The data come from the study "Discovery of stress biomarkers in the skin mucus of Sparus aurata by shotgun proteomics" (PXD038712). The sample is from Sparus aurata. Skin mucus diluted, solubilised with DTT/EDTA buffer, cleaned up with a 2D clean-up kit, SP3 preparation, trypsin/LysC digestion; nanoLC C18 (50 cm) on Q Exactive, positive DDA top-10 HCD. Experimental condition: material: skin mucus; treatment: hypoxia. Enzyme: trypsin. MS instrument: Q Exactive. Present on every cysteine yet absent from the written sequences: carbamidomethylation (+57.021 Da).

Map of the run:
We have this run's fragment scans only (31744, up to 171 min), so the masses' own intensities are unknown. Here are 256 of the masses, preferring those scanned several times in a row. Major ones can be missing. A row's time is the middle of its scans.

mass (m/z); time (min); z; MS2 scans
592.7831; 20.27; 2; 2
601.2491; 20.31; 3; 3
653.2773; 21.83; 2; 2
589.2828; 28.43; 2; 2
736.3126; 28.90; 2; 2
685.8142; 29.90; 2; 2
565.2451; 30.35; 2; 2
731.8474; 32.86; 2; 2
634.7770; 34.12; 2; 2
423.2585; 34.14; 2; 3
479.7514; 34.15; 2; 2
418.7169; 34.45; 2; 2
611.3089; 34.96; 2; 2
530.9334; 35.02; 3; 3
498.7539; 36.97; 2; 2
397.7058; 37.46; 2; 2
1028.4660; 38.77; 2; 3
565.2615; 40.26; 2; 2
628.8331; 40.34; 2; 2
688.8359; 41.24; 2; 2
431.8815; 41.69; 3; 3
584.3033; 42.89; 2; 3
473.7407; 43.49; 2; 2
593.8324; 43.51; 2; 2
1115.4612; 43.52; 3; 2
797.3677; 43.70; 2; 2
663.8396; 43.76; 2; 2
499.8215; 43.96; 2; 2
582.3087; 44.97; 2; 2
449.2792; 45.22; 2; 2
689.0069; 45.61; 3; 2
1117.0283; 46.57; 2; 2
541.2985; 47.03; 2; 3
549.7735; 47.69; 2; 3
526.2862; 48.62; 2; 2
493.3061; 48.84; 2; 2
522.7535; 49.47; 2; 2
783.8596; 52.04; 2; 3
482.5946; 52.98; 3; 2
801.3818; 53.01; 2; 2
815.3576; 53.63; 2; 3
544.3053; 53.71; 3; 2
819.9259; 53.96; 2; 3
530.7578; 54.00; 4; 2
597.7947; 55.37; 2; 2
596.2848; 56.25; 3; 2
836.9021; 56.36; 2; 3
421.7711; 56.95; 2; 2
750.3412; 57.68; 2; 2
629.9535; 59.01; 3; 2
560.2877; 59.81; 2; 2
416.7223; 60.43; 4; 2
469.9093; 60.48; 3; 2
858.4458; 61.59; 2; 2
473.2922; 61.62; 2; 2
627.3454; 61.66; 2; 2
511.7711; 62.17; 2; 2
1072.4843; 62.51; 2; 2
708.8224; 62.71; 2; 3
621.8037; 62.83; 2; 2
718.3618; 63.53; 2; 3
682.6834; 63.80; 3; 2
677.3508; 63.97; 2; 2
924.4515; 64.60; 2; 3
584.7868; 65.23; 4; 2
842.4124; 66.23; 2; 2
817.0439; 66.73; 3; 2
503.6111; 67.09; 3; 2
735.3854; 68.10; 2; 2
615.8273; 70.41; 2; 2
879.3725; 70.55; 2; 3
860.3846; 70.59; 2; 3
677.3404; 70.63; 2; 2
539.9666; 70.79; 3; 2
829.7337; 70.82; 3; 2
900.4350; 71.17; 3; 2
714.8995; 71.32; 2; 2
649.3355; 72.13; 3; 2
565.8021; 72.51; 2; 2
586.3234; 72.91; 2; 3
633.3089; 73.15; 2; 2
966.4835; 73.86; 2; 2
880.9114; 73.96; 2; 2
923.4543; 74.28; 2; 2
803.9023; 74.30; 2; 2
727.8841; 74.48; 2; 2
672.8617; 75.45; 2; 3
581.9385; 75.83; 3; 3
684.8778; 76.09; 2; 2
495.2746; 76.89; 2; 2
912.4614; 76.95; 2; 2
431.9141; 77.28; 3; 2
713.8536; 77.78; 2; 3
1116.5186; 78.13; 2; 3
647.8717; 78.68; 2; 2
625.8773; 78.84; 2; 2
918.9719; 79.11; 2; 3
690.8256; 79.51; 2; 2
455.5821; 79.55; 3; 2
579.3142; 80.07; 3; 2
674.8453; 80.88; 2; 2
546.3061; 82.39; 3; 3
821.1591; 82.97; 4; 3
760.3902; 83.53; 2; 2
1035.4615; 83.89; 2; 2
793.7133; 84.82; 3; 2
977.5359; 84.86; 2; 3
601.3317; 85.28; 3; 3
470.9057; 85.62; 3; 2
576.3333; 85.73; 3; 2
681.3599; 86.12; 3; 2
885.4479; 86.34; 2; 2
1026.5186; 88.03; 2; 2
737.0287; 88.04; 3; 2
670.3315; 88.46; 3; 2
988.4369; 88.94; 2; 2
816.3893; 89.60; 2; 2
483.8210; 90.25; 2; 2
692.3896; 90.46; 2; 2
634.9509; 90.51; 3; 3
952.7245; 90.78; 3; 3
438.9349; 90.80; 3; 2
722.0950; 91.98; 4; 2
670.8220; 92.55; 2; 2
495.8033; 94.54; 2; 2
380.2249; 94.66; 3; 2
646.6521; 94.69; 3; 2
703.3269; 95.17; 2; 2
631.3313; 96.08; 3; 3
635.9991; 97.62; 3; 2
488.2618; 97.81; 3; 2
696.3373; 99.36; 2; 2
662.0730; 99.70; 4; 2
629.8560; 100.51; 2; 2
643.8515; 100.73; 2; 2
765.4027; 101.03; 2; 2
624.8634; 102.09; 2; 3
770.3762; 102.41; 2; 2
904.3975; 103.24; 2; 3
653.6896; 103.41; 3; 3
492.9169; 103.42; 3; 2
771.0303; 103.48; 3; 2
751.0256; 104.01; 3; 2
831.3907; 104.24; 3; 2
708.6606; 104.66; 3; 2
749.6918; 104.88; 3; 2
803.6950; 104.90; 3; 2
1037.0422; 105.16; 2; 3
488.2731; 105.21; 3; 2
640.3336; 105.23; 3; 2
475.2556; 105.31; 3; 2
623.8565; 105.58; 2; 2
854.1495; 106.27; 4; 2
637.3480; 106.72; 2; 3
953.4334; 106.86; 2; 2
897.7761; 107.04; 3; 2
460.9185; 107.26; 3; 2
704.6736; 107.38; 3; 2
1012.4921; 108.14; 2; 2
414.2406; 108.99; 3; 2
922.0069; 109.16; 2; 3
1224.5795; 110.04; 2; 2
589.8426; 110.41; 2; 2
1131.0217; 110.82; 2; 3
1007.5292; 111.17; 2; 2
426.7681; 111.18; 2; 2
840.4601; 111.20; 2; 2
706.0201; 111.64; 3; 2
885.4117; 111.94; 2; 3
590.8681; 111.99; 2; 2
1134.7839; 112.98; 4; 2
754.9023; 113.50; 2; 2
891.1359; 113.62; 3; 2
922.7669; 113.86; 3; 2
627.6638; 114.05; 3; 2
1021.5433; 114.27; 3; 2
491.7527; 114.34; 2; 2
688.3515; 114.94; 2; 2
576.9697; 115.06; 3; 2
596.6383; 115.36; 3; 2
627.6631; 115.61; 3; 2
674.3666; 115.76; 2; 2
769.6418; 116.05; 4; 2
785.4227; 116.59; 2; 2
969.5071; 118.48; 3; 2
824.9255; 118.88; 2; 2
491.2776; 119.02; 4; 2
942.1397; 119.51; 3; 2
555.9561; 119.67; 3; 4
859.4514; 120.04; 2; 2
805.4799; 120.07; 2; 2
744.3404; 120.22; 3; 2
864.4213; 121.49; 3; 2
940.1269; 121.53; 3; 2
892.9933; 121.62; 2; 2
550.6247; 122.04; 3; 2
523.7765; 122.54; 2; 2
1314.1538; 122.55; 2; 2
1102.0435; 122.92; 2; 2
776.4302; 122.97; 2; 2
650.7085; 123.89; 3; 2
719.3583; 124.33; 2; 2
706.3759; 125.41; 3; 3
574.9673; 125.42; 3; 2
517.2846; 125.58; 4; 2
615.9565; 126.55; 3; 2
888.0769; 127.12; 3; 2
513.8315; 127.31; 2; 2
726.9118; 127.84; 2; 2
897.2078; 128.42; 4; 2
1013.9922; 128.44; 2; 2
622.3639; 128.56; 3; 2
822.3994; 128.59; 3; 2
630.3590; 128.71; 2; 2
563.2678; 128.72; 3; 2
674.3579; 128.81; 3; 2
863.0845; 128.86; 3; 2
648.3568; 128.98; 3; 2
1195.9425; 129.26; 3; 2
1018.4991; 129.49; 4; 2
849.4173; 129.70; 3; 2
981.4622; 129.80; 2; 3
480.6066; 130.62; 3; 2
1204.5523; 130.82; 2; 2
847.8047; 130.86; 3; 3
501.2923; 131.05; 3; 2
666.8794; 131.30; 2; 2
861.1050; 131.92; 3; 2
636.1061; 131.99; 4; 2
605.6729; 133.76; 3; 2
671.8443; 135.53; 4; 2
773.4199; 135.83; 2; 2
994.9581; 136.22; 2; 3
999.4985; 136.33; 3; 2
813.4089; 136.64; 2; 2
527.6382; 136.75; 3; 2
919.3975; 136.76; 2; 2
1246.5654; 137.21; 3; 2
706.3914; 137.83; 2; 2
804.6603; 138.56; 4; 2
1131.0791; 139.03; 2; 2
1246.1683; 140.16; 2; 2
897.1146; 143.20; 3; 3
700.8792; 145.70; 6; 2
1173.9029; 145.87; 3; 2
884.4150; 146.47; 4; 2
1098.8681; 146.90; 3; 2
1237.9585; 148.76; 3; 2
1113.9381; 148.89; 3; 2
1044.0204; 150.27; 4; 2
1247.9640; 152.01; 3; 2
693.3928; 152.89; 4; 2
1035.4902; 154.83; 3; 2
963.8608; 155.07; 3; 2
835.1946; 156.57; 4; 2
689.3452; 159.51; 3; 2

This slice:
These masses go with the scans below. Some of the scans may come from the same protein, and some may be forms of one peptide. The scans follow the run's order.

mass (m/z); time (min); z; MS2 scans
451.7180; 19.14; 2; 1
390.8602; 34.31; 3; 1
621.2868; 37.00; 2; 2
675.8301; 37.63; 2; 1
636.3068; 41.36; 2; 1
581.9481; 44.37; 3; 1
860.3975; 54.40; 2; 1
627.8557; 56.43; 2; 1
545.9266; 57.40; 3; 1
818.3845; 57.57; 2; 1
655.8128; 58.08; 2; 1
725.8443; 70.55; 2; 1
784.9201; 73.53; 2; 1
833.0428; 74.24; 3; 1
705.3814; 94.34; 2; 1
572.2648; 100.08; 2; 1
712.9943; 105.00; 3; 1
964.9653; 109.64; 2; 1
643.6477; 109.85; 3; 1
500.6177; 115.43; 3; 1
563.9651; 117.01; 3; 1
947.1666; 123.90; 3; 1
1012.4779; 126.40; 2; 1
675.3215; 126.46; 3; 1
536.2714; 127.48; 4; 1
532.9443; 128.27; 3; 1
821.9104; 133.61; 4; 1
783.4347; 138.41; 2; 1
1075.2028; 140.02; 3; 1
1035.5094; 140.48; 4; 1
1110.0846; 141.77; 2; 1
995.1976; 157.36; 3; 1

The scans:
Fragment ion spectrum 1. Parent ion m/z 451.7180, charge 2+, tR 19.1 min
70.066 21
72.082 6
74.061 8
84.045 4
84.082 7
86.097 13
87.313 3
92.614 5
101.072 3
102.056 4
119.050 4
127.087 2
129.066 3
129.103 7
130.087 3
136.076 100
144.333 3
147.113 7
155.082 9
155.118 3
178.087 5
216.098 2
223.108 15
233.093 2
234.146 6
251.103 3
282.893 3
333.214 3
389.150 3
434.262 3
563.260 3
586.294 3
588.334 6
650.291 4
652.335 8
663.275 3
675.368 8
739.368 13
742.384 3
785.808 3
Call: YSAM[Oxidation]TVSK - 99%
Source protein: Adenosylhomocysteinase like 1 (AHCYL1, A0A671TQH6)
What each peak is: 72.082 is imm(V); 74.061 is imm(T); 84.082 is imm(K-NH3); 129.103 is y1-H2O; 130.087 is y1-NH3; 136.076 is imm(Y); 147.113 is y1; 223.108 is a2; 233.093 is b2-H2O; 234.146 is y2; 251.103 is b2; 333.214 is y3; 434.262 is y4; 588.334 is y6-CH4SO; 652.335 is y6; 675.368 is y7-CH4SO; 739.368 is y7

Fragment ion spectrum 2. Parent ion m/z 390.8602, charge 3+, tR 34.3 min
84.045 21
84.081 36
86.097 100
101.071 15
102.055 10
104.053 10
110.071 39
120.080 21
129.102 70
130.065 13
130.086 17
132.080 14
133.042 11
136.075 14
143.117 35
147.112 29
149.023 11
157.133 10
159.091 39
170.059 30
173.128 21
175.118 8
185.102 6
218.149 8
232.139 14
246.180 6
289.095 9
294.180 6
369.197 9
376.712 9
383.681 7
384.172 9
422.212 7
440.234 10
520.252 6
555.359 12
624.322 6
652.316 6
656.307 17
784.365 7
Call: WSLQSEAHGR - 99%
Source protein: Fascin (FSCN1, A0A671WDE7)
What each peak is: 84.045 is imm(E-H2O); 86.097 is imm(L/I); 101.071 is imm(Q); 102.055 is imm(E); 110.071 is imm(H); 159.091 is imm(W); 175.118 is y1; 185.102 is y3++; 232.139 is y2; 369.197 is y3; 383.681 is y7-H2O++; 384.172 is y7-NH3++; 440.234 is y4; 656.307 is y6; 784.365 is y7

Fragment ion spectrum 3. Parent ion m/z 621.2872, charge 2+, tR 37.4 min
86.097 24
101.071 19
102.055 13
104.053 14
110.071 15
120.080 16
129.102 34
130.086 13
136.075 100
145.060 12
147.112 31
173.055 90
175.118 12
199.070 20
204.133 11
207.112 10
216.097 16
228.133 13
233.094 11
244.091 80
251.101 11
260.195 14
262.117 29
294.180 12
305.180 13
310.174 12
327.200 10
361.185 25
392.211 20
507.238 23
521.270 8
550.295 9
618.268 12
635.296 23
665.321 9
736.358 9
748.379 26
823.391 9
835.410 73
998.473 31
Call: DGAYSLQDSTGK - 99%
Source protein: Fascin (FSCN1, A0A671WDE7)
What each peak is: 86.097 is imm(L/I); 101.071 is imm(Q); 129.102 is y1-H2O; 130.086 is y1-NH3; 136.075 is imm(Y); 145.060 is a2; 147.112 is y1; 173.055 is b2; 204.133 is y2; 216.097 is a3; 244.091 is b3; 251.101 is int(YS); 305.180 is y3; 392.211 is y4; 507.238 is y5; 618.268 is y6-NH3; 635.296 is y6; 748.379 is y7; 835.410 is y8; 998.473 is y9

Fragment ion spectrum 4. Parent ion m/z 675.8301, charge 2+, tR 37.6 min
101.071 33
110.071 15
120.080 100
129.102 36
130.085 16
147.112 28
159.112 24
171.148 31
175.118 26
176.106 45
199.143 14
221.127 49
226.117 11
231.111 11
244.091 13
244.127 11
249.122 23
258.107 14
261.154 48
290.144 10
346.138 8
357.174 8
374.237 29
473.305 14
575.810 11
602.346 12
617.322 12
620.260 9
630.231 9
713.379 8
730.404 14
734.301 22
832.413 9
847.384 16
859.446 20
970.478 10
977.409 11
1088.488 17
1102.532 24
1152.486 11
Call: FTDQEQEVINK - 99%
Source protein: AIG1-type G domain-containing protein (A0A671UTI9)
What each peak is: 101.071 is imm(Q); 120.080 is imm(F); 129.102 is y1-H2O; 130.085 is y1-NH3; 147.112 is y1; 221.127 is a2; 231.111 is b2-H2O; 244.091 is int(DQ); 244.127 is y2-NH3; 249.122 is b2; 258.107 is int(QE); 261.154 is y2; 346.138 is b3-H2O; 357.174 is int(QEV); 374.237 is y3; 473.305 is y4; 602.346 is y5; 713.379 is y6-NH3; 730.404 is y6; 859.446 is y7; 970.478 is y8-NH3; 977.409 is b8; 1102.532 is y9

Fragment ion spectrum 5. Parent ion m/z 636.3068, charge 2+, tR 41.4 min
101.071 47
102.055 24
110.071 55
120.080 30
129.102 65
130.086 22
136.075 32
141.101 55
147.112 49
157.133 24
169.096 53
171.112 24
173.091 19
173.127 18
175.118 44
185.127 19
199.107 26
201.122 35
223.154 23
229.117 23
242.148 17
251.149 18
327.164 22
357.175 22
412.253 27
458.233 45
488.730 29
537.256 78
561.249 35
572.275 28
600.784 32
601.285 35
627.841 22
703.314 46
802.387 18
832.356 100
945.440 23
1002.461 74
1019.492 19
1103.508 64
Call: APTGIEMNPGER - 99%
Source protein: Phosphoacetylglucosamine mutase (PGM3, A0A671X0C9)
What each peak is: 102.055 is imm(E); 141.101 is a2; 169.096 is b2; 171.112 is int(GI); 175.118 is y1; 199.107 is int(PT); 242.148 is a3; 327.164 is b4; 458.233 is y4; 572.275 is y5; 600.784 is y11++; 601.285 is y11++ M+1; 703.314 is y6; 832.356 is y7; 945.440 is y8; 1002.461 is y9; 1103.508 is y10

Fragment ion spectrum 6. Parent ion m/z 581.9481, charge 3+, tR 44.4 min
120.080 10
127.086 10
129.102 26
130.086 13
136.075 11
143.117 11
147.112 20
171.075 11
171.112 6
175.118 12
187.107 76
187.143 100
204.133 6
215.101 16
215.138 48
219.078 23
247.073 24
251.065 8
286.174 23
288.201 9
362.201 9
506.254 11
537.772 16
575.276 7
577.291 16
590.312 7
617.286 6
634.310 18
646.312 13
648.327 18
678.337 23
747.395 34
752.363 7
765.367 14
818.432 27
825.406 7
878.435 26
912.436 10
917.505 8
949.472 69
Call: DVSCGANHTLVLDSQK - 90%
Source protein: Regulator of chromosome condensation 2 (RCC2, A0A671VEK8)
What each peak is: 129.102 is y1-H2O; 130.086 is y1-NH3; 147.112 is y1; 187.107 is a2; 215.101 is b2; 362.201 is y3; 590.312 is y5; 634.310 is b12++; 765.367 is y14++
Probably co-isolated: DMVGIAQTGSGK, 2+, precursor 582.29. Ions: 204.133 is y2; 247.073 is b2; 577.291 is y6; 648.327 is y7; 818.432 is y9; 917.505 is y10

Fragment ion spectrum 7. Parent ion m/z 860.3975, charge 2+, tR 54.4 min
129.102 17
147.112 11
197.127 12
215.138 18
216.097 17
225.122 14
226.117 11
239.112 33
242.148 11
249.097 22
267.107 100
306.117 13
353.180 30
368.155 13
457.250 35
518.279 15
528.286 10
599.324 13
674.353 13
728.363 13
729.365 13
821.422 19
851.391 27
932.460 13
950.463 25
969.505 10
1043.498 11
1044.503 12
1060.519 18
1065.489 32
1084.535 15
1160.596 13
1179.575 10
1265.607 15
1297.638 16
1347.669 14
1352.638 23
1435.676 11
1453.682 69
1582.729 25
Call: HETSSIDEFSAGVANR - 99%
Source protein: Glutamine synthetase (GLUL, A0A671V013)
What each peak is: 216.097 is int(SAG); 239.112 is a2; 249.097 is b2-H2O; 267.107 is b2; 368.155 is b3; 674.353 is y7; 821.422 is y8; 851.391 is p-H2O++; 932.460 is y9-H2O; 950.463 is y9; 1065.489 is y10; 1265.607 is y12; 1352.638 is y13; 1435.676 is y14-H2O; 1453.682 is y14; 1582.729 is y15

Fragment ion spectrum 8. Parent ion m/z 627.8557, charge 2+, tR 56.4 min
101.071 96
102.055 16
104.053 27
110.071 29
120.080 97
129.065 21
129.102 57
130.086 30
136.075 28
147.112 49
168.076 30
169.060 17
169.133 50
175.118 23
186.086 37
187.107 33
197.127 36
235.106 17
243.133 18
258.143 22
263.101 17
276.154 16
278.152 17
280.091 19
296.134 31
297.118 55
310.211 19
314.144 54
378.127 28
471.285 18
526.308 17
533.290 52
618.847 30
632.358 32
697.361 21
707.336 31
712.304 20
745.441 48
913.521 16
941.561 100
Call: QGQPVLVSGIEK - 99%
Source protein: Lysine-specific demethylase (KDM3B, A0A671VC46)
What each peak is: 101.071 is a1; 102.055 is imm(E); 129.102 is y1-H2O; 130.086 is y1-NH3; 147.112 is y1; 168.076 is b2-H2O; 169.060 is b2-NH3; 169.133 is int(PV-CO); 186.086 is b2; 187.107 is int(VS); 197.127 is int(PV); 243.133 is int(IE); 258.143 is y2-H2O; 276.154 is y2; 296.134 is b3-H2O; 297.118 is b3-NH3; 310.211 is int(PVL); 314.144 is b3; 471.285 is y9++; 526.308 is y10-H2O++; 533.290 is y5; 618.847 is p-H2O++; 632.358 is y6; 745.441 is y7; 941.561 is y9

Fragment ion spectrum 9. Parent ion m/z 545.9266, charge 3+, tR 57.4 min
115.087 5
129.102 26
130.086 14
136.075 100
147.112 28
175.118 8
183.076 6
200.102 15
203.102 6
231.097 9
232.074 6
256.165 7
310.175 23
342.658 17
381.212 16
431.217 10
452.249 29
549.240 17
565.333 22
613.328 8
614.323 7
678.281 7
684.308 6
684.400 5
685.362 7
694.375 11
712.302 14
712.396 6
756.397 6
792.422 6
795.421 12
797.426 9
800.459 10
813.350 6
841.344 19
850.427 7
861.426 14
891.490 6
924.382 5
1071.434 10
Call: YNRDYETEIAAYK - 99%
Source protein: Eukaryotic translation initiation factor 3 subunit C (EIF3C, A0A671YKL5)
What each peak is: 129.102 is y1-H2O; 130.086 is y1-NH3; 136.075 is imm(Y); 147.112 is y1; 203.102 is int(ET-CO); 231.097 is int(ET); 256.165 is int(IAA); 310.175 is y2; 381.212 is y3; 452.249 is y4; 549.240 is b4; 565.333 is y5; 684.308 is a5; 694.375 is y6; 712.302 is b5; 795.421 is y7; 813.350 is a6; 841.344 is b6; 924.382 is b7-H2O; 1071.434 is b8

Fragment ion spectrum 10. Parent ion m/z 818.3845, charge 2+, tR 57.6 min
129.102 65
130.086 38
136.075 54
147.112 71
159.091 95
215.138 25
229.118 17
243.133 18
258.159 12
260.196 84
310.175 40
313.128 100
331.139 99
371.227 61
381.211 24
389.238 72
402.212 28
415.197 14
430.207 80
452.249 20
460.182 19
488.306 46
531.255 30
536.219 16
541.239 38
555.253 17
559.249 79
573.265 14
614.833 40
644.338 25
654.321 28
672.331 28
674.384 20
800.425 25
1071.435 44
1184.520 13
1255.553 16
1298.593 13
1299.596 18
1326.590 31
The same neutral mass as scan 9, at another charge and at about the same time. Recurring here: that scan's b8, y1, y2, y3 and y4.
Call: YNRDYETEIAAYK - 90%
Source protein: Eukaryotic translation initiation factor 3 subunit C (EIF3C, A0A671YKL5)
What each peak is: 129.102 is y1-H2O; 130.086 is y1-NH3; 136.075 is imm(Y); 147.112 is y1; 310.175 is y2; 381.211 is y3; 452.249 is y4; 536.219 is b8++; 1071.435 is b8; 1184.520 is b9; 1255.553 is b10; 1298.593 is a11; 1299.596 is a11 M+1; 1326.590 is b11

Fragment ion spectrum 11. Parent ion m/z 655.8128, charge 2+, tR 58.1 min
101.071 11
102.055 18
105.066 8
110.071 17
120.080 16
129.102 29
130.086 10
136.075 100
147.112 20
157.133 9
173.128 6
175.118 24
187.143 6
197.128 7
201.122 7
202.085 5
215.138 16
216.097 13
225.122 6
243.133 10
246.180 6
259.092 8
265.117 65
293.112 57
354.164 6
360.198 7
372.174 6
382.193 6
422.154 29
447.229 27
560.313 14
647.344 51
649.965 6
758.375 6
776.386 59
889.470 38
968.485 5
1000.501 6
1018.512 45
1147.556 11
Call: YEELESLSANR - 99%
Source protein: Spectrin beta chain (SPTBN2, A0A671YL93)
What each peak is: 102.055 is imm(E); 136.075 is imm(Y); 173.128 is int(SL-CO); 175.118 is y1; 201.122 is int(SL); 215.138 is int(EL-CO); 225.122 is int(EL-H2O); 243.133 is int(EL); 259.092 is int(EE); 265.117 is a2; 293.112 is b2; 354.164 is int(EEL-H2O); 360.198 is y3; 372.174 is int(EEL); 422.154 is b3; 447.229 is y4; 560.313 is y5; 647.344 is y6; 758.375 is y7-H2O; 776.386 is y7; 889.470 is y8; 1000.501 is y9-H2O; 1018.512 is y9; 1147.556 is y10

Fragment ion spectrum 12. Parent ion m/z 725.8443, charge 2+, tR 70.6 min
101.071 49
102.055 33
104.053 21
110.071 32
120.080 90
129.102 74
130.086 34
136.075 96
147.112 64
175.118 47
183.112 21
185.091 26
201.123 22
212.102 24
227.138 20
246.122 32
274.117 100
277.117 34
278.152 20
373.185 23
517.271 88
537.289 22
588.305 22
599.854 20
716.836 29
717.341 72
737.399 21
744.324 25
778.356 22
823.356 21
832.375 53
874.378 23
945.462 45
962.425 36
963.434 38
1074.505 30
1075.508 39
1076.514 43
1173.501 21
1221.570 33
Call: QTFELDEAAAAER - 99%
Source protein: Dedicator of cytokinesis 6 (DOCK6, A0A671V0T5)
What each peak is: 101.071 is a1; 102.055 is imm(E); 120.080 is imm(F); 175.118 is y1; 212.102 is b2-H2O; 517.271 is y5; 588.305 is y6; 716.836 is p-H2O++; 717.341 is y7; 832.375 is y8; 945.462 is y9; 1074.505 is y10; 1075.508 is y10 M+1; 1076.514 is y10 M+2; 1221.570 is y11

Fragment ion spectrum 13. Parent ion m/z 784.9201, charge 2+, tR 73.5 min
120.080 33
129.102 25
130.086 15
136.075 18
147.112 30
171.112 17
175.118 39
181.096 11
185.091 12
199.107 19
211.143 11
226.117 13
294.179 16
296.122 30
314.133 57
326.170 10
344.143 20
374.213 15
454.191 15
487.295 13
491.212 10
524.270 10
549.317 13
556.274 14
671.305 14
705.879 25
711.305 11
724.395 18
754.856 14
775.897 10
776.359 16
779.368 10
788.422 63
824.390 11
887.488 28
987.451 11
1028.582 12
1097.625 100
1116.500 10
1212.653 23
Call: GTPTDPLVGEQVVTR - 90%
Source protein: SET binding factor 1 (SBF1, A0A671Y0X9)
What each peak is: 175.118 is y1; 296.122 is int(PTD-H2O); 314.133 is int(PTD); 326.170 is int(DPL); 454.191 is b5-H2O; 524.270 is int(PTDPL); 549.317 is y10++; 705.879 is y13++; 788.422 is y7; 887.488 is y8; 1097.625 is y10; 1212.653 is y11
Probably co-isolated: LNPQEYLTSTSCR, 2+, precursor 784.87. Ions: 711.305 is y6; 824.390 is y7; 987.451 is y8; 1116.500 is y9

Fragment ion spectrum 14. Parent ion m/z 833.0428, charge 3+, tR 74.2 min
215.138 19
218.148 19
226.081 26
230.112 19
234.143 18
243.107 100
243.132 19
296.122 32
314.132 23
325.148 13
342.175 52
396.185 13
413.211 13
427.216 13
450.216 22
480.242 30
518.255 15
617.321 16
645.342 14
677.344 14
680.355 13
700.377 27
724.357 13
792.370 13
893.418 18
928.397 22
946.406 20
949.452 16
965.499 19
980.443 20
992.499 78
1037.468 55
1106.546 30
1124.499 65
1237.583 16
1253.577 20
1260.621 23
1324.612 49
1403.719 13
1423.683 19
Call: unidentified

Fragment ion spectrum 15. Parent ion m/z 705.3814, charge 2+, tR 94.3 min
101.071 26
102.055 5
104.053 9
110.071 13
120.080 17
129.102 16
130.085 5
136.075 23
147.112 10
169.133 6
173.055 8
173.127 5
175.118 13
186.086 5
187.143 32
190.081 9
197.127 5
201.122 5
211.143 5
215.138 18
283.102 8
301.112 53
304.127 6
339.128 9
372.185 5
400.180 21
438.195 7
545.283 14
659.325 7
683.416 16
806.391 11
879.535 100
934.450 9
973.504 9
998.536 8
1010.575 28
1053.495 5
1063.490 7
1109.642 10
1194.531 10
Call: DGQVMPVPNVVVR - 99%
Source protein: Regulator of chromosome condensation 2 (RCC2, A0A671VEK8)
What each peak is: 101.071 is imm(Q); 104.053 is imm(M); 169.133 is int(PV-CO); 173.055 is b2; 175.118 is y1; 186.086 is int(GQ); 197.127 is int(PV); 283.102 is b3-H2O; 301.112 is b3; 372.185 is a4; 400.180 is b4; 683.416 is y6; 879.535 is y8; 1010.575 is y9; 1109.642 is y10
Probably co-isolated: TIMEQFNPCLR, 2+, precursor 704.84. Ions: 215.138 is b2; 545.283 is y4; 659.325 is y5; 806.391 is y6; 934.450 is y7; 1063.490 is y8; 1194.531 is y9

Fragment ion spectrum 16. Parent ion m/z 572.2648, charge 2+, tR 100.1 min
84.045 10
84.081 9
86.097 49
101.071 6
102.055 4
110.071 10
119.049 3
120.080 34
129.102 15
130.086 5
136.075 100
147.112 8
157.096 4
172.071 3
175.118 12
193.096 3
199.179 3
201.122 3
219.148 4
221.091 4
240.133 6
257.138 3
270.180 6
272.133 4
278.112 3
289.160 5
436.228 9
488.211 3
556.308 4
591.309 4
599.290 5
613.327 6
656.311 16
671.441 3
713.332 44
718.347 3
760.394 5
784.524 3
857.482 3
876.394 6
Call: [Gln->pyro-Glu]-QGVYGGYFNR - 99%
Source protein: Eukaryotic translation initiation factor 3 subunit C (EIF3C, A0A671YKL5)
What each peak is: 84.045 is a1; 101.071 is imm(Q); 120.080 is imm(F); 136.075 is imm(Y); 175.118 is y1; 193.096 is int(YG-CO); 221.091 is int(YG); 240.133 is a3; 272.133 is y2-NH3; 278.112 is int(YGG); 289.160 is y2; 436.228 is y3; 488.211 is b5; 599.290 is y4; 656.311 is y5; 713.332 is y6; 876.394 is y7
Probably co-isolated: GVLLFGPPGTGK, 2+, precursor 571.83. Ions: 147.112 is y1; 157.096 is b2; 270.180 is b3; 556.308 is y6; 613.327 is y7; 760.394 is y8

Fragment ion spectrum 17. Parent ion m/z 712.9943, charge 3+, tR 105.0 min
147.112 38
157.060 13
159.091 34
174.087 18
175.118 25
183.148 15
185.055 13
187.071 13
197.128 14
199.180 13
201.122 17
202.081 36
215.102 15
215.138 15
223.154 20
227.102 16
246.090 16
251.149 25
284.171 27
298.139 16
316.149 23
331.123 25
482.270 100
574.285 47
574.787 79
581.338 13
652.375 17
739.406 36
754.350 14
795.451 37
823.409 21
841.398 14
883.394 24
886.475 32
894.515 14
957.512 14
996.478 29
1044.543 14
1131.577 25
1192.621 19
Call: NSEMNMGELSSAFSAVPTHK - 99%
Source protein: Adenosylhomocysteinase like 1 (AHCYL1, A0A671TQH6)
What each peak is: 147.112 is y1; 174.087 is a2; 185.055 is b2-NH3; 187.071 is int(GE); 197.128 is int(VP); 201.122 is int(LS); 202.081 is b2; 246.090 is int(MN); 284.171 is y2; 331.123 is b3; 482.270 is y4; 581.338 is y5; 652.375 is y6; 739.406 is y7; 886.475 is y8; 957.512 is y9; 1044.543 is y10; 1131.577 is y11

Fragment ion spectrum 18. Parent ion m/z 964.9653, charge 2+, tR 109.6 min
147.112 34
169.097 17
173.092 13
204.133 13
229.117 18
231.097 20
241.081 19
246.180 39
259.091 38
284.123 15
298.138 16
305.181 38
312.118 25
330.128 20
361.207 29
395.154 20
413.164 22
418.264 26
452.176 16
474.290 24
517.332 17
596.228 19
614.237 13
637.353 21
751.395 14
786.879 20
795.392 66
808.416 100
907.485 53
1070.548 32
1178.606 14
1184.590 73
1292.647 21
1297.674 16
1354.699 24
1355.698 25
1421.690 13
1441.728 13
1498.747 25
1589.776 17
Call: EEATGSGINYVGNYLDVK - 99%
Source protein: DELTA-sagatoxin-Srs1a-like (apnl, A0A671XUX8)
What each peak is: 147.112 is y1; 173.092 is int(AT); 229.117 is int(LD); 231.097 is a2; 241.081 is b2-H2O; 246.180 is y2; 259.091 is b2; 312.118 is b3-H2O; 330.128 is b3; 361.207 is y3; 413.164 is b4-H2O; 474.290 is y4; 614.237 is b7-H2O; 637.353 is y5; 751.395 is y6; 808.416 is y7; 907.485 is y8; 1070.548 is y9; 1184.590 is y10; 1297.674 is y11; 1354.699 is y12; 1355.698 is y12 M+1; 1441.728 is y13; 1498.747 is y14

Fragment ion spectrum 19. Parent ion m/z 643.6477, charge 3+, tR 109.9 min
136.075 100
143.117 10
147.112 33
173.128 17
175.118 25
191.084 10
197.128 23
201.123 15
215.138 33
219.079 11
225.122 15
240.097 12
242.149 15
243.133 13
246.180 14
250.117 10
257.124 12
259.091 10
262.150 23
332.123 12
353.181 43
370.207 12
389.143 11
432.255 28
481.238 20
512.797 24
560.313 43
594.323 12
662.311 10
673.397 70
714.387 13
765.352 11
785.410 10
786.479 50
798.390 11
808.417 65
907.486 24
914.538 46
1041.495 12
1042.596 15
The same neutral mass as scan 18, at another charge and at about the same time. The peaks in common include scan 18's b2, y1, y2, y7 and y8.
Call: EEATGSGINYVGNYLDVK - 90%
Source protein: DELTA-sagatoxin-Srs1a-like (apnl, A0A671XUX8)
What each peak is: 136.075 is imm(Y); 147.112 is y1; 246.180 is y2; 259.091 is b2; 808.417 is y7; 907.486 is y8

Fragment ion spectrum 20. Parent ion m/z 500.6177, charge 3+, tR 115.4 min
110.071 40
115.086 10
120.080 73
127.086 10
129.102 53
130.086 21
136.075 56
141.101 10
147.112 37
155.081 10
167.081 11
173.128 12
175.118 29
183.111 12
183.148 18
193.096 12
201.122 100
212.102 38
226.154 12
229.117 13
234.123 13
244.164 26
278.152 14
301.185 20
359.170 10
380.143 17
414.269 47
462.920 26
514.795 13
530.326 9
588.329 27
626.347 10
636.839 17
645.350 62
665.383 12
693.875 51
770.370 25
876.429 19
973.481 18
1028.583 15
Call: LPNFFVRPDLGPK - 99%
Source protein: Lysine-specific demethylase (KDM3B, A0A671VC46)
What each peak is: 120.080 is imm(F); 127.086 is int(GP-CO); 129.102 is y1-H2O; 130.086 is y1-NH3; 147.112 is y1; 155.081 is int(GP); 183.148 is a2; 201.122 is int(DL-CO); 212.102 is int(PN); 226.154 is y2-H2O; 229.117 is int(DL); 244.164 is y2; 301.185 is y3; 359.170 is int(PNF); 414.269 is y4; 462.920 is y12+++; 514.795 is y9++; 588.329 is y10++; 626.347 is y6; 636.839 is y11-NH3++; 645.350 is y11++; 693.875 is y12++; 1028.583 is y9

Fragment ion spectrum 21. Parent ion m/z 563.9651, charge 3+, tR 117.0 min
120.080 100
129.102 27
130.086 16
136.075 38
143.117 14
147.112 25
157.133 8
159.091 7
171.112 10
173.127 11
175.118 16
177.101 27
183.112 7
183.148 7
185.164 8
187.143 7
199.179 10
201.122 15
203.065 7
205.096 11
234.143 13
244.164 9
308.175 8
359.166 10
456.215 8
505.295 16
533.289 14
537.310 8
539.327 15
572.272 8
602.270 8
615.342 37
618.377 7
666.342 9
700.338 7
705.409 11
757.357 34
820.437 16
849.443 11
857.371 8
Call: DSRPPFGLDSLSALSK - 99%
Source protein: Lysine-specific demethylase (KDM3B, A0A671VC46)
What each peak is: 120.080 is imm(F); 129.102 is y1-H2O; 130.086 is y1-NH3; 143.117 is int(GL-CO); 147.112 is y1; 171.112 is int(GL); 177.101 is int(FG-CO); 201.122 is y4-NH3++; 203.065 is b2; 205.096 is int(FG); 234.143 is y2; 359.166 is b3; 456.215 is b4; 505.295 is y5; 618.377 is y6; 700.338 is b6; 705.409 is y7; 757.357 is b7; 820.437 is y8

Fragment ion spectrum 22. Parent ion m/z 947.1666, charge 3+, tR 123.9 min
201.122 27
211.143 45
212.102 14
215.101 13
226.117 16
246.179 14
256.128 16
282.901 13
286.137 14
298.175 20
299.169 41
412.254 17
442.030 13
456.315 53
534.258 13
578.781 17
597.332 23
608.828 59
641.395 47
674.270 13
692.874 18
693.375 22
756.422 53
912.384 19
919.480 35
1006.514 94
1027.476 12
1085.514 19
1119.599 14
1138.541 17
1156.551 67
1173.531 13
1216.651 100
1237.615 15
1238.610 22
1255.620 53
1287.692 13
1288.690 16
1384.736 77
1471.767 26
Call: LGQLGQGSQTDAVLSPAPISYN[Deamidated]GQPLVK - 99%
Source protein: Regulator of chromosome condensation 2 (RCC2, A0A671VEK8)
What each peak is: 201.122 is int(LS); 211.143 is int(PI); 226.117 is int(QP); 246.179 is y2; 256.128 is int(SPA); 286.137 is int(DAV); 298.175 is int(LSP); 299.169 is b3; 412.254 is b4; 456.315 is y4; 597.332 is b6; 608.828 is y11++; 641.395 is y6; 692.874 is y13++; 693.375 is y13++ M+1; 756.422 is y7; 919.480 is y8; 1006.514 is y9; 1085.514 is b11; 1119.599 is y10; 1138.541 is b12-H2O; 1156.551 is b12; 1216.651 is y11; 1237.615 is b13-H2O; 1238.610 is b13-H2O M+1; 1255.620 is b13; 1287.692 is y12; 1288.690 is y12 M+1; 1384.736 is y13; 1471.767 is y14

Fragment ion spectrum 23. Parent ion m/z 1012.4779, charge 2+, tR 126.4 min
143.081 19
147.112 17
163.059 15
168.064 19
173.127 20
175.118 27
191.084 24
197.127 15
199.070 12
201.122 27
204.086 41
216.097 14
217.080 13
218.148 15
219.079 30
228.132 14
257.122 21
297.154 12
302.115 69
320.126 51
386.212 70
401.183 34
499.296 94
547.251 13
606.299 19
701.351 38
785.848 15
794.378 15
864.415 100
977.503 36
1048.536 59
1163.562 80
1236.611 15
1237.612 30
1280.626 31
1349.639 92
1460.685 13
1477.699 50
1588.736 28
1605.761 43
Call: SMTVQQWDAIYSDLPNR - 99%
Source protein: Phosphoacetylglucosamine mutase (PGM3, A0A671X0C9)
What each peak is: 173.127 is int(TV-CO); 175.118 is y1; 191.084 is a2; 201.122 is int(TV); 219.079 is b2; 228.132 is int(VQ); 257.122 is int(QQ); 302.115 is b3-H2O; 320.126 is b3; 386.212 is y3; 401.183 is b4-H2O; 499.296 is y4; 547.251 is b5; 701.351 is y6; 794.378 is y13-H2O++; 864.415 is y7; 977.503 is y8; 1048.536 is y9; 1163.562 is y10; 1349.639 is y11; 1460.685 is y12-NH3; 1477.699 is y12; 1588.736 is y13-NH3; 1605.761 is y13

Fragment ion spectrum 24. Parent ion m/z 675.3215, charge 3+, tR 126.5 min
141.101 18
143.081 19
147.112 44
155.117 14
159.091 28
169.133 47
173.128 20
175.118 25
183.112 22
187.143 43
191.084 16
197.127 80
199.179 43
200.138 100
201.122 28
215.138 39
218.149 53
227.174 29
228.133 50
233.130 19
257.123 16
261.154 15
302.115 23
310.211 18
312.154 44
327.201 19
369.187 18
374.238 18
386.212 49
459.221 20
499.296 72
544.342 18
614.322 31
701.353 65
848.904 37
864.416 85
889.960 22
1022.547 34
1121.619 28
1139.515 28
Same neutral mass as scan 23, at another charge and at about the same time. Recurring here: scan 23's y1, y3, y4, y6 and y7.
Call: SMTVQQWDAIYSDLPNR - 90%
Source protein: Phosphoacetylglucosamine mutase (PGM3, A0A671X0C9)
What each peak is: 159.091 is imm(W); 175.118 is y1; 191.084 is a2; 302.115 is b3-H2O; 369.187 is y3-NH3; 386.212 is y3; 499.296 is y4; 614.322 is y5; 701.353 is y6; 864.416 is y7

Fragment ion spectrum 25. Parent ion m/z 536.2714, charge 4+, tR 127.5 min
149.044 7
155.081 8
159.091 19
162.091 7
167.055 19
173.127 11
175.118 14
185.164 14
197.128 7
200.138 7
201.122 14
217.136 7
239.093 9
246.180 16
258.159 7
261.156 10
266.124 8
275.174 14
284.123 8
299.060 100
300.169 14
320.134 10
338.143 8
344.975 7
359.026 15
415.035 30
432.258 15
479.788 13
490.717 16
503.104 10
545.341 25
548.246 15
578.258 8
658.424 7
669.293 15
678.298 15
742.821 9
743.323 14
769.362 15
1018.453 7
Call: EAHQFNRDLEDEILWVK - 90%
Source protein: Spectrin beta chain (SPTBN2, A0A671YL93)
What each peak is: 159.091 is imm(W); 246.180 is y2; 320.134 is b3-H2O; 338.143 is b3; 432.258 is y3; 490.717 is b8-H2O++; 545.341 is y4; 658.424 is y5; 669.293 is b11-H2O++; 678.298 is b11++; 742.821 is b12++; 743.323 is b12++ M+1

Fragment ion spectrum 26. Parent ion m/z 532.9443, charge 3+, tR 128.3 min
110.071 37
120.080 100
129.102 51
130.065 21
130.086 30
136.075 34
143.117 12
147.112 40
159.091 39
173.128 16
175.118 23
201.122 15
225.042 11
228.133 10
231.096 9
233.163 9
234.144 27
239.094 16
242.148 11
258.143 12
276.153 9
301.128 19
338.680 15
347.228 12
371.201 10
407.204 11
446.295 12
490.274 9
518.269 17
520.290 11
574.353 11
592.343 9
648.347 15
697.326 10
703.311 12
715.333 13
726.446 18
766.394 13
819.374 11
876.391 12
Call: VRDFWDGFQVISK - 99%
Source protein: Lysine-specific demethylase (KDM3B, A0A671VC46)
What each peak is: 120.080 is b2-NH3++; 129.102 is y1-H2O; 130.086 is y1-NH3; 147.112 is y1; 159.091 is imm(W); 173.128 is int(IS-CO); 201.122 is int(IS); 228.133 is int(QV); 234.144 is y2; 347.228 is y3; 371.201 is b3; 446.295 is y4; 490.274 is a4; 518.269 is b4; 574.353 is y5; 819.374 is b6; 876.391 is b7
Probably co-isolated: HHGELELMQIMTR, 3+, precursor 532.26. Ions: 175.118 is y1; 407.204 is y3; 520.290 is y4; 648.347 is y5; 703.311 is b6

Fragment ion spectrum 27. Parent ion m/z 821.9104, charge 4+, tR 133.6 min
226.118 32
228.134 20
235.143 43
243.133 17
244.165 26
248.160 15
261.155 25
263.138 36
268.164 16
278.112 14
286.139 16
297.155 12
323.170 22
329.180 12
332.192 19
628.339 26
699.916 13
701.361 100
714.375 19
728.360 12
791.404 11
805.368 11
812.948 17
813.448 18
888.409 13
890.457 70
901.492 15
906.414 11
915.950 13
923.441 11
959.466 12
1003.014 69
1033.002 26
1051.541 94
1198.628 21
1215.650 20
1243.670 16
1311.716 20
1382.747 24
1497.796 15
Call: VYLENGETYNPPQPTVRPLMTEVCTFTK - 90%
Source protein: DELTA-sagatoxin-Srs1a-like (apnl, A0A671XUX8)
What each peak is: 226.118 is int(PQ); 235.143 is a2; 243.133 is int(LE); 248.160 is y2; 263.138 is b2; 278.112 is int(YN); 323.170 is int(PPQ); 701.361 is y18+++; 791.404 is y13++; 805.368 is b7; 888.409 is b8-H2O; 890.457 is y15++; 906.414 is b8; 1003.014 is y17++; 1051.541 is y18++

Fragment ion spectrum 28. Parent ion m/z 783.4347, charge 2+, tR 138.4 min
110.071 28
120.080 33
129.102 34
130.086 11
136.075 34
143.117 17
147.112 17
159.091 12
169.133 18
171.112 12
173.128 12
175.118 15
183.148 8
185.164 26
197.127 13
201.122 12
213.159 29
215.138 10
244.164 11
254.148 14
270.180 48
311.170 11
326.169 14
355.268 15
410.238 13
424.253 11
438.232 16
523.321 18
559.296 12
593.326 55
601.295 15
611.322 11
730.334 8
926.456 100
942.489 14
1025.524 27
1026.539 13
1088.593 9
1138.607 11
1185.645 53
Call: VGLGTLVPVEYFGSK - 99%
Source protein: Lysine-specific demethylase (KDM3B, A0A671VC46)
What each peak is: 120.080 is imm(F); 129.102 is a2; 130.086 is y1-NH3; 136.075 is imm(Y); 143.117 is int(GL-CO); 147.112 is y1; 169.133 is int(VP-CO); 171.112 is int(GL); 185.164 is int(LV-CO); 197.127 is int(VP); 213.159 is int(LV); 215.138 is int(TL); 270.180 is b3; 326.169 is int(PVE); 410.238 is b5-H2O; 438.232 is y4; 523.321 is b6-H2O; 601.295 is y5; 611.322 is y11-H2O++; 730.334 is y6; 926.456 is y8; 1025.524 is y9; 1138.607 is y10

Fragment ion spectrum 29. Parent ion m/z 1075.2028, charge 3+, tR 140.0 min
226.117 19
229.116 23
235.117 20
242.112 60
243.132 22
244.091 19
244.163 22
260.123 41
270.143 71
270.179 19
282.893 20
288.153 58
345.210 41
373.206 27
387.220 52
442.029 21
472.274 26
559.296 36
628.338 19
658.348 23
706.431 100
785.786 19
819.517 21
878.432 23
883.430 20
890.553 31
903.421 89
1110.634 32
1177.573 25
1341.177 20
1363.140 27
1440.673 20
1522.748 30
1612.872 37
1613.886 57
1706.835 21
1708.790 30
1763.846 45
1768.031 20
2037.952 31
Call: SSIVIAADESTISWGPSPTFGELGYGDNKPK - 90%
Source protein: Regulator of chromosome condensation 2 (RCC2, A0A671VEK8)
What each peak is: 242.112 is int(GPS); 244.163 is y2; 270.143 is b3-H2O; 288.153 is b3; 387.220 is b4; 658.348 is y6; 878.432 is y8; 1177.573 is y11; 1522.748 is y14; 1706.835 is y16; 1763.846 is y17

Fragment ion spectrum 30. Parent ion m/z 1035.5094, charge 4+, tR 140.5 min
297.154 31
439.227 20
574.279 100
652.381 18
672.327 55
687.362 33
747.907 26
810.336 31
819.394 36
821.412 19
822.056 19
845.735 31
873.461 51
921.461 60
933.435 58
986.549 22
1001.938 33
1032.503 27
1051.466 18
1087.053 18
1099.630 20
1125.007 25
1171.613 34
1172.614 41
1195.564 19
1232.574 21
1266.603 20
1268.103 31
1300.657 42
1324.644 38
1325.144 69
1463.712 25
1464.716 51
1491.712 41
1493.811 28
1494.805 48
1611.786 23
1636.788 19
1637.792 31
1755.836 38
Call: EIEEEIQSHHPLIDSLHEQAQALPQAYVNFPEVDGR - 90%
Source protein: Spectrin beta chain (SPTBN2, A0A671YL93)
What each peak is: 297.154 is int(PQA); 672.327 is y6; 819.394 is y7; 822.056 is b21+++; 845.735 is b22+++; 933.435 is y8; 1032.503 is y9; 1195.564 is y10; 1232.574 is b21++; 1266.603 is y11; 1268.103 is b22++; 1324.644 is b23++; 1325.144 is b23++ M+1; 1463.712 is b26-H2O++; 1491.712 is y13

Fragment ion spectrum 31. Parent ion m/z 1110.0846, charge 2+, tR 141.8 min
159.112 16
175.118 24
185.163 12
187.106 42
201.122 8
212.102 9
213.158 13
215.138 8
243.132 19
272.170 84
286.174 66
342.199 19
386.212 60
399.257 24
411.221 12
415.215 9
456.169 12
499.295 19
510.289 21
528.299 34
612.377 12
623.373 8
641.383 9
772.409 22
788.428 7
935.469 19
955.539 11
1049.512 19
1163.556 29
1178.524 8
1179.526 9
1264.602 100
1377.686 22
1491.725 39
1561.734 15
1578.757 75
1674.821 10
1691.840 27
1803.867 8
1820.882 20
Call: SVVIEISNITNNYCLLNPR - 90%
Source protein: DELTA-sagatoxin-Srs1a-like (apnl, A0A671XUX8)
What each peak is: 159.112 is a2; 175.118 is y1; 185.163 is int(VI-CO); 187.106 is b2; 201.122 is int(IS); 212.102 is int(NP); 213.158 is int(VI); 215.138 is int(IT); 243.132 is int(IE); 272.170 is y2; 286.174 is b3; 342.199 is int(VIE); 386.212 is y3; 399.257 is b4; 499.295 is y4; 510.289 is b5-H2O; 528.299 is b5; 612.377 is y5; 623.373 is b6-H2O; 641.383 is b6; 772.409 is y6; 935.469 is y7; 955.539 is b9; 1049.512 is y8; 1163.556 is y9; 1264.602 is y10; 1377.686 is y11; 1491.725 is y12; 1561.734 is y13-NH3; 1578.757 is y13; 1674.821 is y14-NH3; 1691.840 is y14; 1803.867 is y15-NH3; 1820.882 is y15

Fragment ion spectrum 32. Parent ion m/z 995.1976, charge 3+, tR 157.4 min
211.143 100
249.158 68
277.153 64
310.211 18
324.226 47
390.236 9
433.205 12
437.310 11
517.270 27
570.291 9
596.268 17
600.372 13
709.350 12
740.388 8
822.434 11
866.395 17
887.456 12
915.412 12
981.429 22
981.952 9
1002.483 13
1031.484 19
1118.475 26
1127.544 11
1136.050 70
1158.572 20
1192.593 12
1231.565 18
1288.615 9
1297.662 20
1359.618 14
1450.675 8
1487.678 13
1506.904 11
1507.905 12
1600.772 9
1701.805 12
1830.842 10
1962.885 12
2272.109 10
Call: LYLPLIPIVMETLQQLHDFSDSSPAR - 90%
Source protein: Dedicator of cytokinesis 6 (DOCK6, A0A671V0T5)
What each peak is: 211.143 is int(LP); 249.158 is a2; 277.153 is b2; 310.211 is int(PIV); 324.226 is int(LPL); 390.236 is b3; 437.310 is int(LPLI); 517.270 is y5; 570.291 is int(PIVME); 600.372 is b5; 866.395 is y8; 981.429 is y9; 1118.475 is y10; 1127.544 is y20-NH3++; 1136.050 is y20++; 1192.593 is y21++; 1231.565 is y11; 1297.662 is y23++; 1359.618 is y12; 1487.678 is y13; 1600.772 is y14; 1701.805 is y15; 1830.842 is y16
Probably co-isolated: TLSSSTQASIEIDSLYEGVDFYTSITR, 3+, precursor 995.16. Ions: 740.388 is y6; 887.456 is y7; 1002.483 is y8; 1158.572 is y10; 1450.675 is y12

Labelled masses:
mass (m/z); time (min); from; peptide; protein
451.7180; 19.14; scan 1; YSAM[Oxidation]TVSK; AHCYL1
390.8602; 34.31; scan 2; WSLQSEAHGR; FSCN1
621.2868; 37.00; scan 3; DGAYSLQDSTGK; FSCN1
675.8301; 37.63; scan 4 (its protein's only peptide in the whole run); FTDQEQEVINK; AIG1-type G domain-containing protein (A0A671UTI9) (rests on one peptide)
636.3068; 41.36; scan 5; APTGIEMNPGER; PGM3
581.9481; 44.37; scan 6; DVSCGANHTLVLDSQK; RCC2
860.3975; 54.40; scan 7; HETSSIDEFSAGVANR; GLUL
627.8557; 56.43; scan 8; QGQPVLVSGIEK; KDM3B
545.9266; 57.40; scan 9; YNRDYETEIAAYK; EIF3C
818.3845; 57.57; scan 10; YNRDYETEIAAYK; EIF3C
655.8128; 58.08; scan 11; YEELESLSANR; SPTBN2
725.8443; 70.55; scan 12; QTFELDEAAAAER; DOCK6
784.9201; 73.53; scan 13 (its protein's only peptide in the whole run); GTPTDPLVGEQVVTR; SBF1 (rests on one peptide)
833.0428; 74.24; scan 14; unlabelled; -
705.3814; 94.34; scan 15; DGQVMPVPNVVVR; RCC2
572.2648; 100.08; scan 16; [Gln->pyro-Glu]-QGVYGGYFNR; EIF3C
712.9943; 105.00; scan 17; NSEMNMGELSSAFSAVPTHK; AHCYL1
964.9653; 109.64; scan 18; EEATGSGINYVGNYLDVK; apnl
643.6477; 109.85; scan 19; EEATGSGINYVGNYLDVK; apnl
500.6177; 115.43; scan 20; LPNFFVRPDLGPK; KDM3B
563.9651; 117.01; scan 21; DSRPPFGLDSLSALSK; KDM3B
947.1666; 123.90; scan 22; LGQLGQGSQTDAVLSPAPISYN[Deamidated]GQPLVK; RCC2
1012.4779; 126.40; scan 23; SMTVQQWDAIYSDLPNR; PGM3
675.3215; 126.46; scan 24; SMTVQQWDAIYSDLPNR; PGM3
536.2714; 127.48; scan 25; EAHQFNRDLEDEILWVK; SPTBN2
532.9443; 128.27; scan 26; VRDFWDGFQVISK; KDM3B
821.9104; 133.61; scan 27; VYLENGETYNPPQPTVRPLMTEVCTFTK; apnl
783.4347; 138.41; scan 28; VGLGTLVPVEYFGSK; KDM3B
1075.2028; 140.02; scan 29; SSIVIAADESTISWGPSPTFGELGYGDNKPK; RCC2
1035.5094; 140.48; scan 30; EIEEEIQSHHPLIDSLHEQAQALPQAYVNFPEVDGR; SPTBN2
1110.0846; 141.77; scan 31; SVVIEISNITNNYCLLNPR; apnl
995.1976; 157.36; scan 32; LYLPLIPIVMETLQQLHDFSDSSPAR; DOCK6

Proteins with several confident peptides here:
- Scans 1 and 17: 2 peptides of Adenosylhomocysteinase like 1 (AHCYL1, A0A671TQH6). These scans cover residues 29-56 of its 552 residues.
- Scans 2 and 3: 2 peptides of Fascin (FSCN1, A0A671WDE7). These scans cover residues 104-113 and 422-433 of its 497 residues.
- Scans 5, 23 and 24: 2 peptides of Phosphoacetylglucosamine mutase (PGM3, A0A671X0C9). These scans cover residues 262-273 and 438-454 of its 546 residues.
- Scans 6, 15, 22 and 29: 4 peptides of Regulator of chromosome condensation 2 (RCC2, A0A671VEK8). These scans cover residues 213-240, 303-331 and 422-452 of its 504 residues.
- Scans 8, 20, 21, 26 and 28: 5 peptides of Lysine-specific demethylase (KDM3B, A0A671VC46). These scans cover residues 133-147, 1271-1286, 1433-1444, 1481-1493 and 1549-1561 of its 1791 residues.
- Scans 9, 10 and 16: 2 peptides of Eukaryotic translation initiation factor 3 subunit C (EIF3C, A0A671YKL5). These scans cover residues 147-159 and 876-885 of its 941 residues.
- Scans 11, 25 and 30: 3 peptides of Spectrin beta chain (SPTBN2, A0A671YL93). These scans cover residues 774-809, 817-827 and 1472-1488 of its 2360 residues.
- Scans 12 and 32: 2 peptides of Dedicator of cytokinesis 6 (DOCK6, A0A671V0T5). These scans cover residues 148-160 and 1229-1254 of its 2098 residues.
- Scans 18, 19, 27 and 31: 3 peptides of DELTA-sagatoxin-Srs1a-like (apnl, A0A671XUX8). These scans cover residues 17-63 and 141-158 of its 186 residues.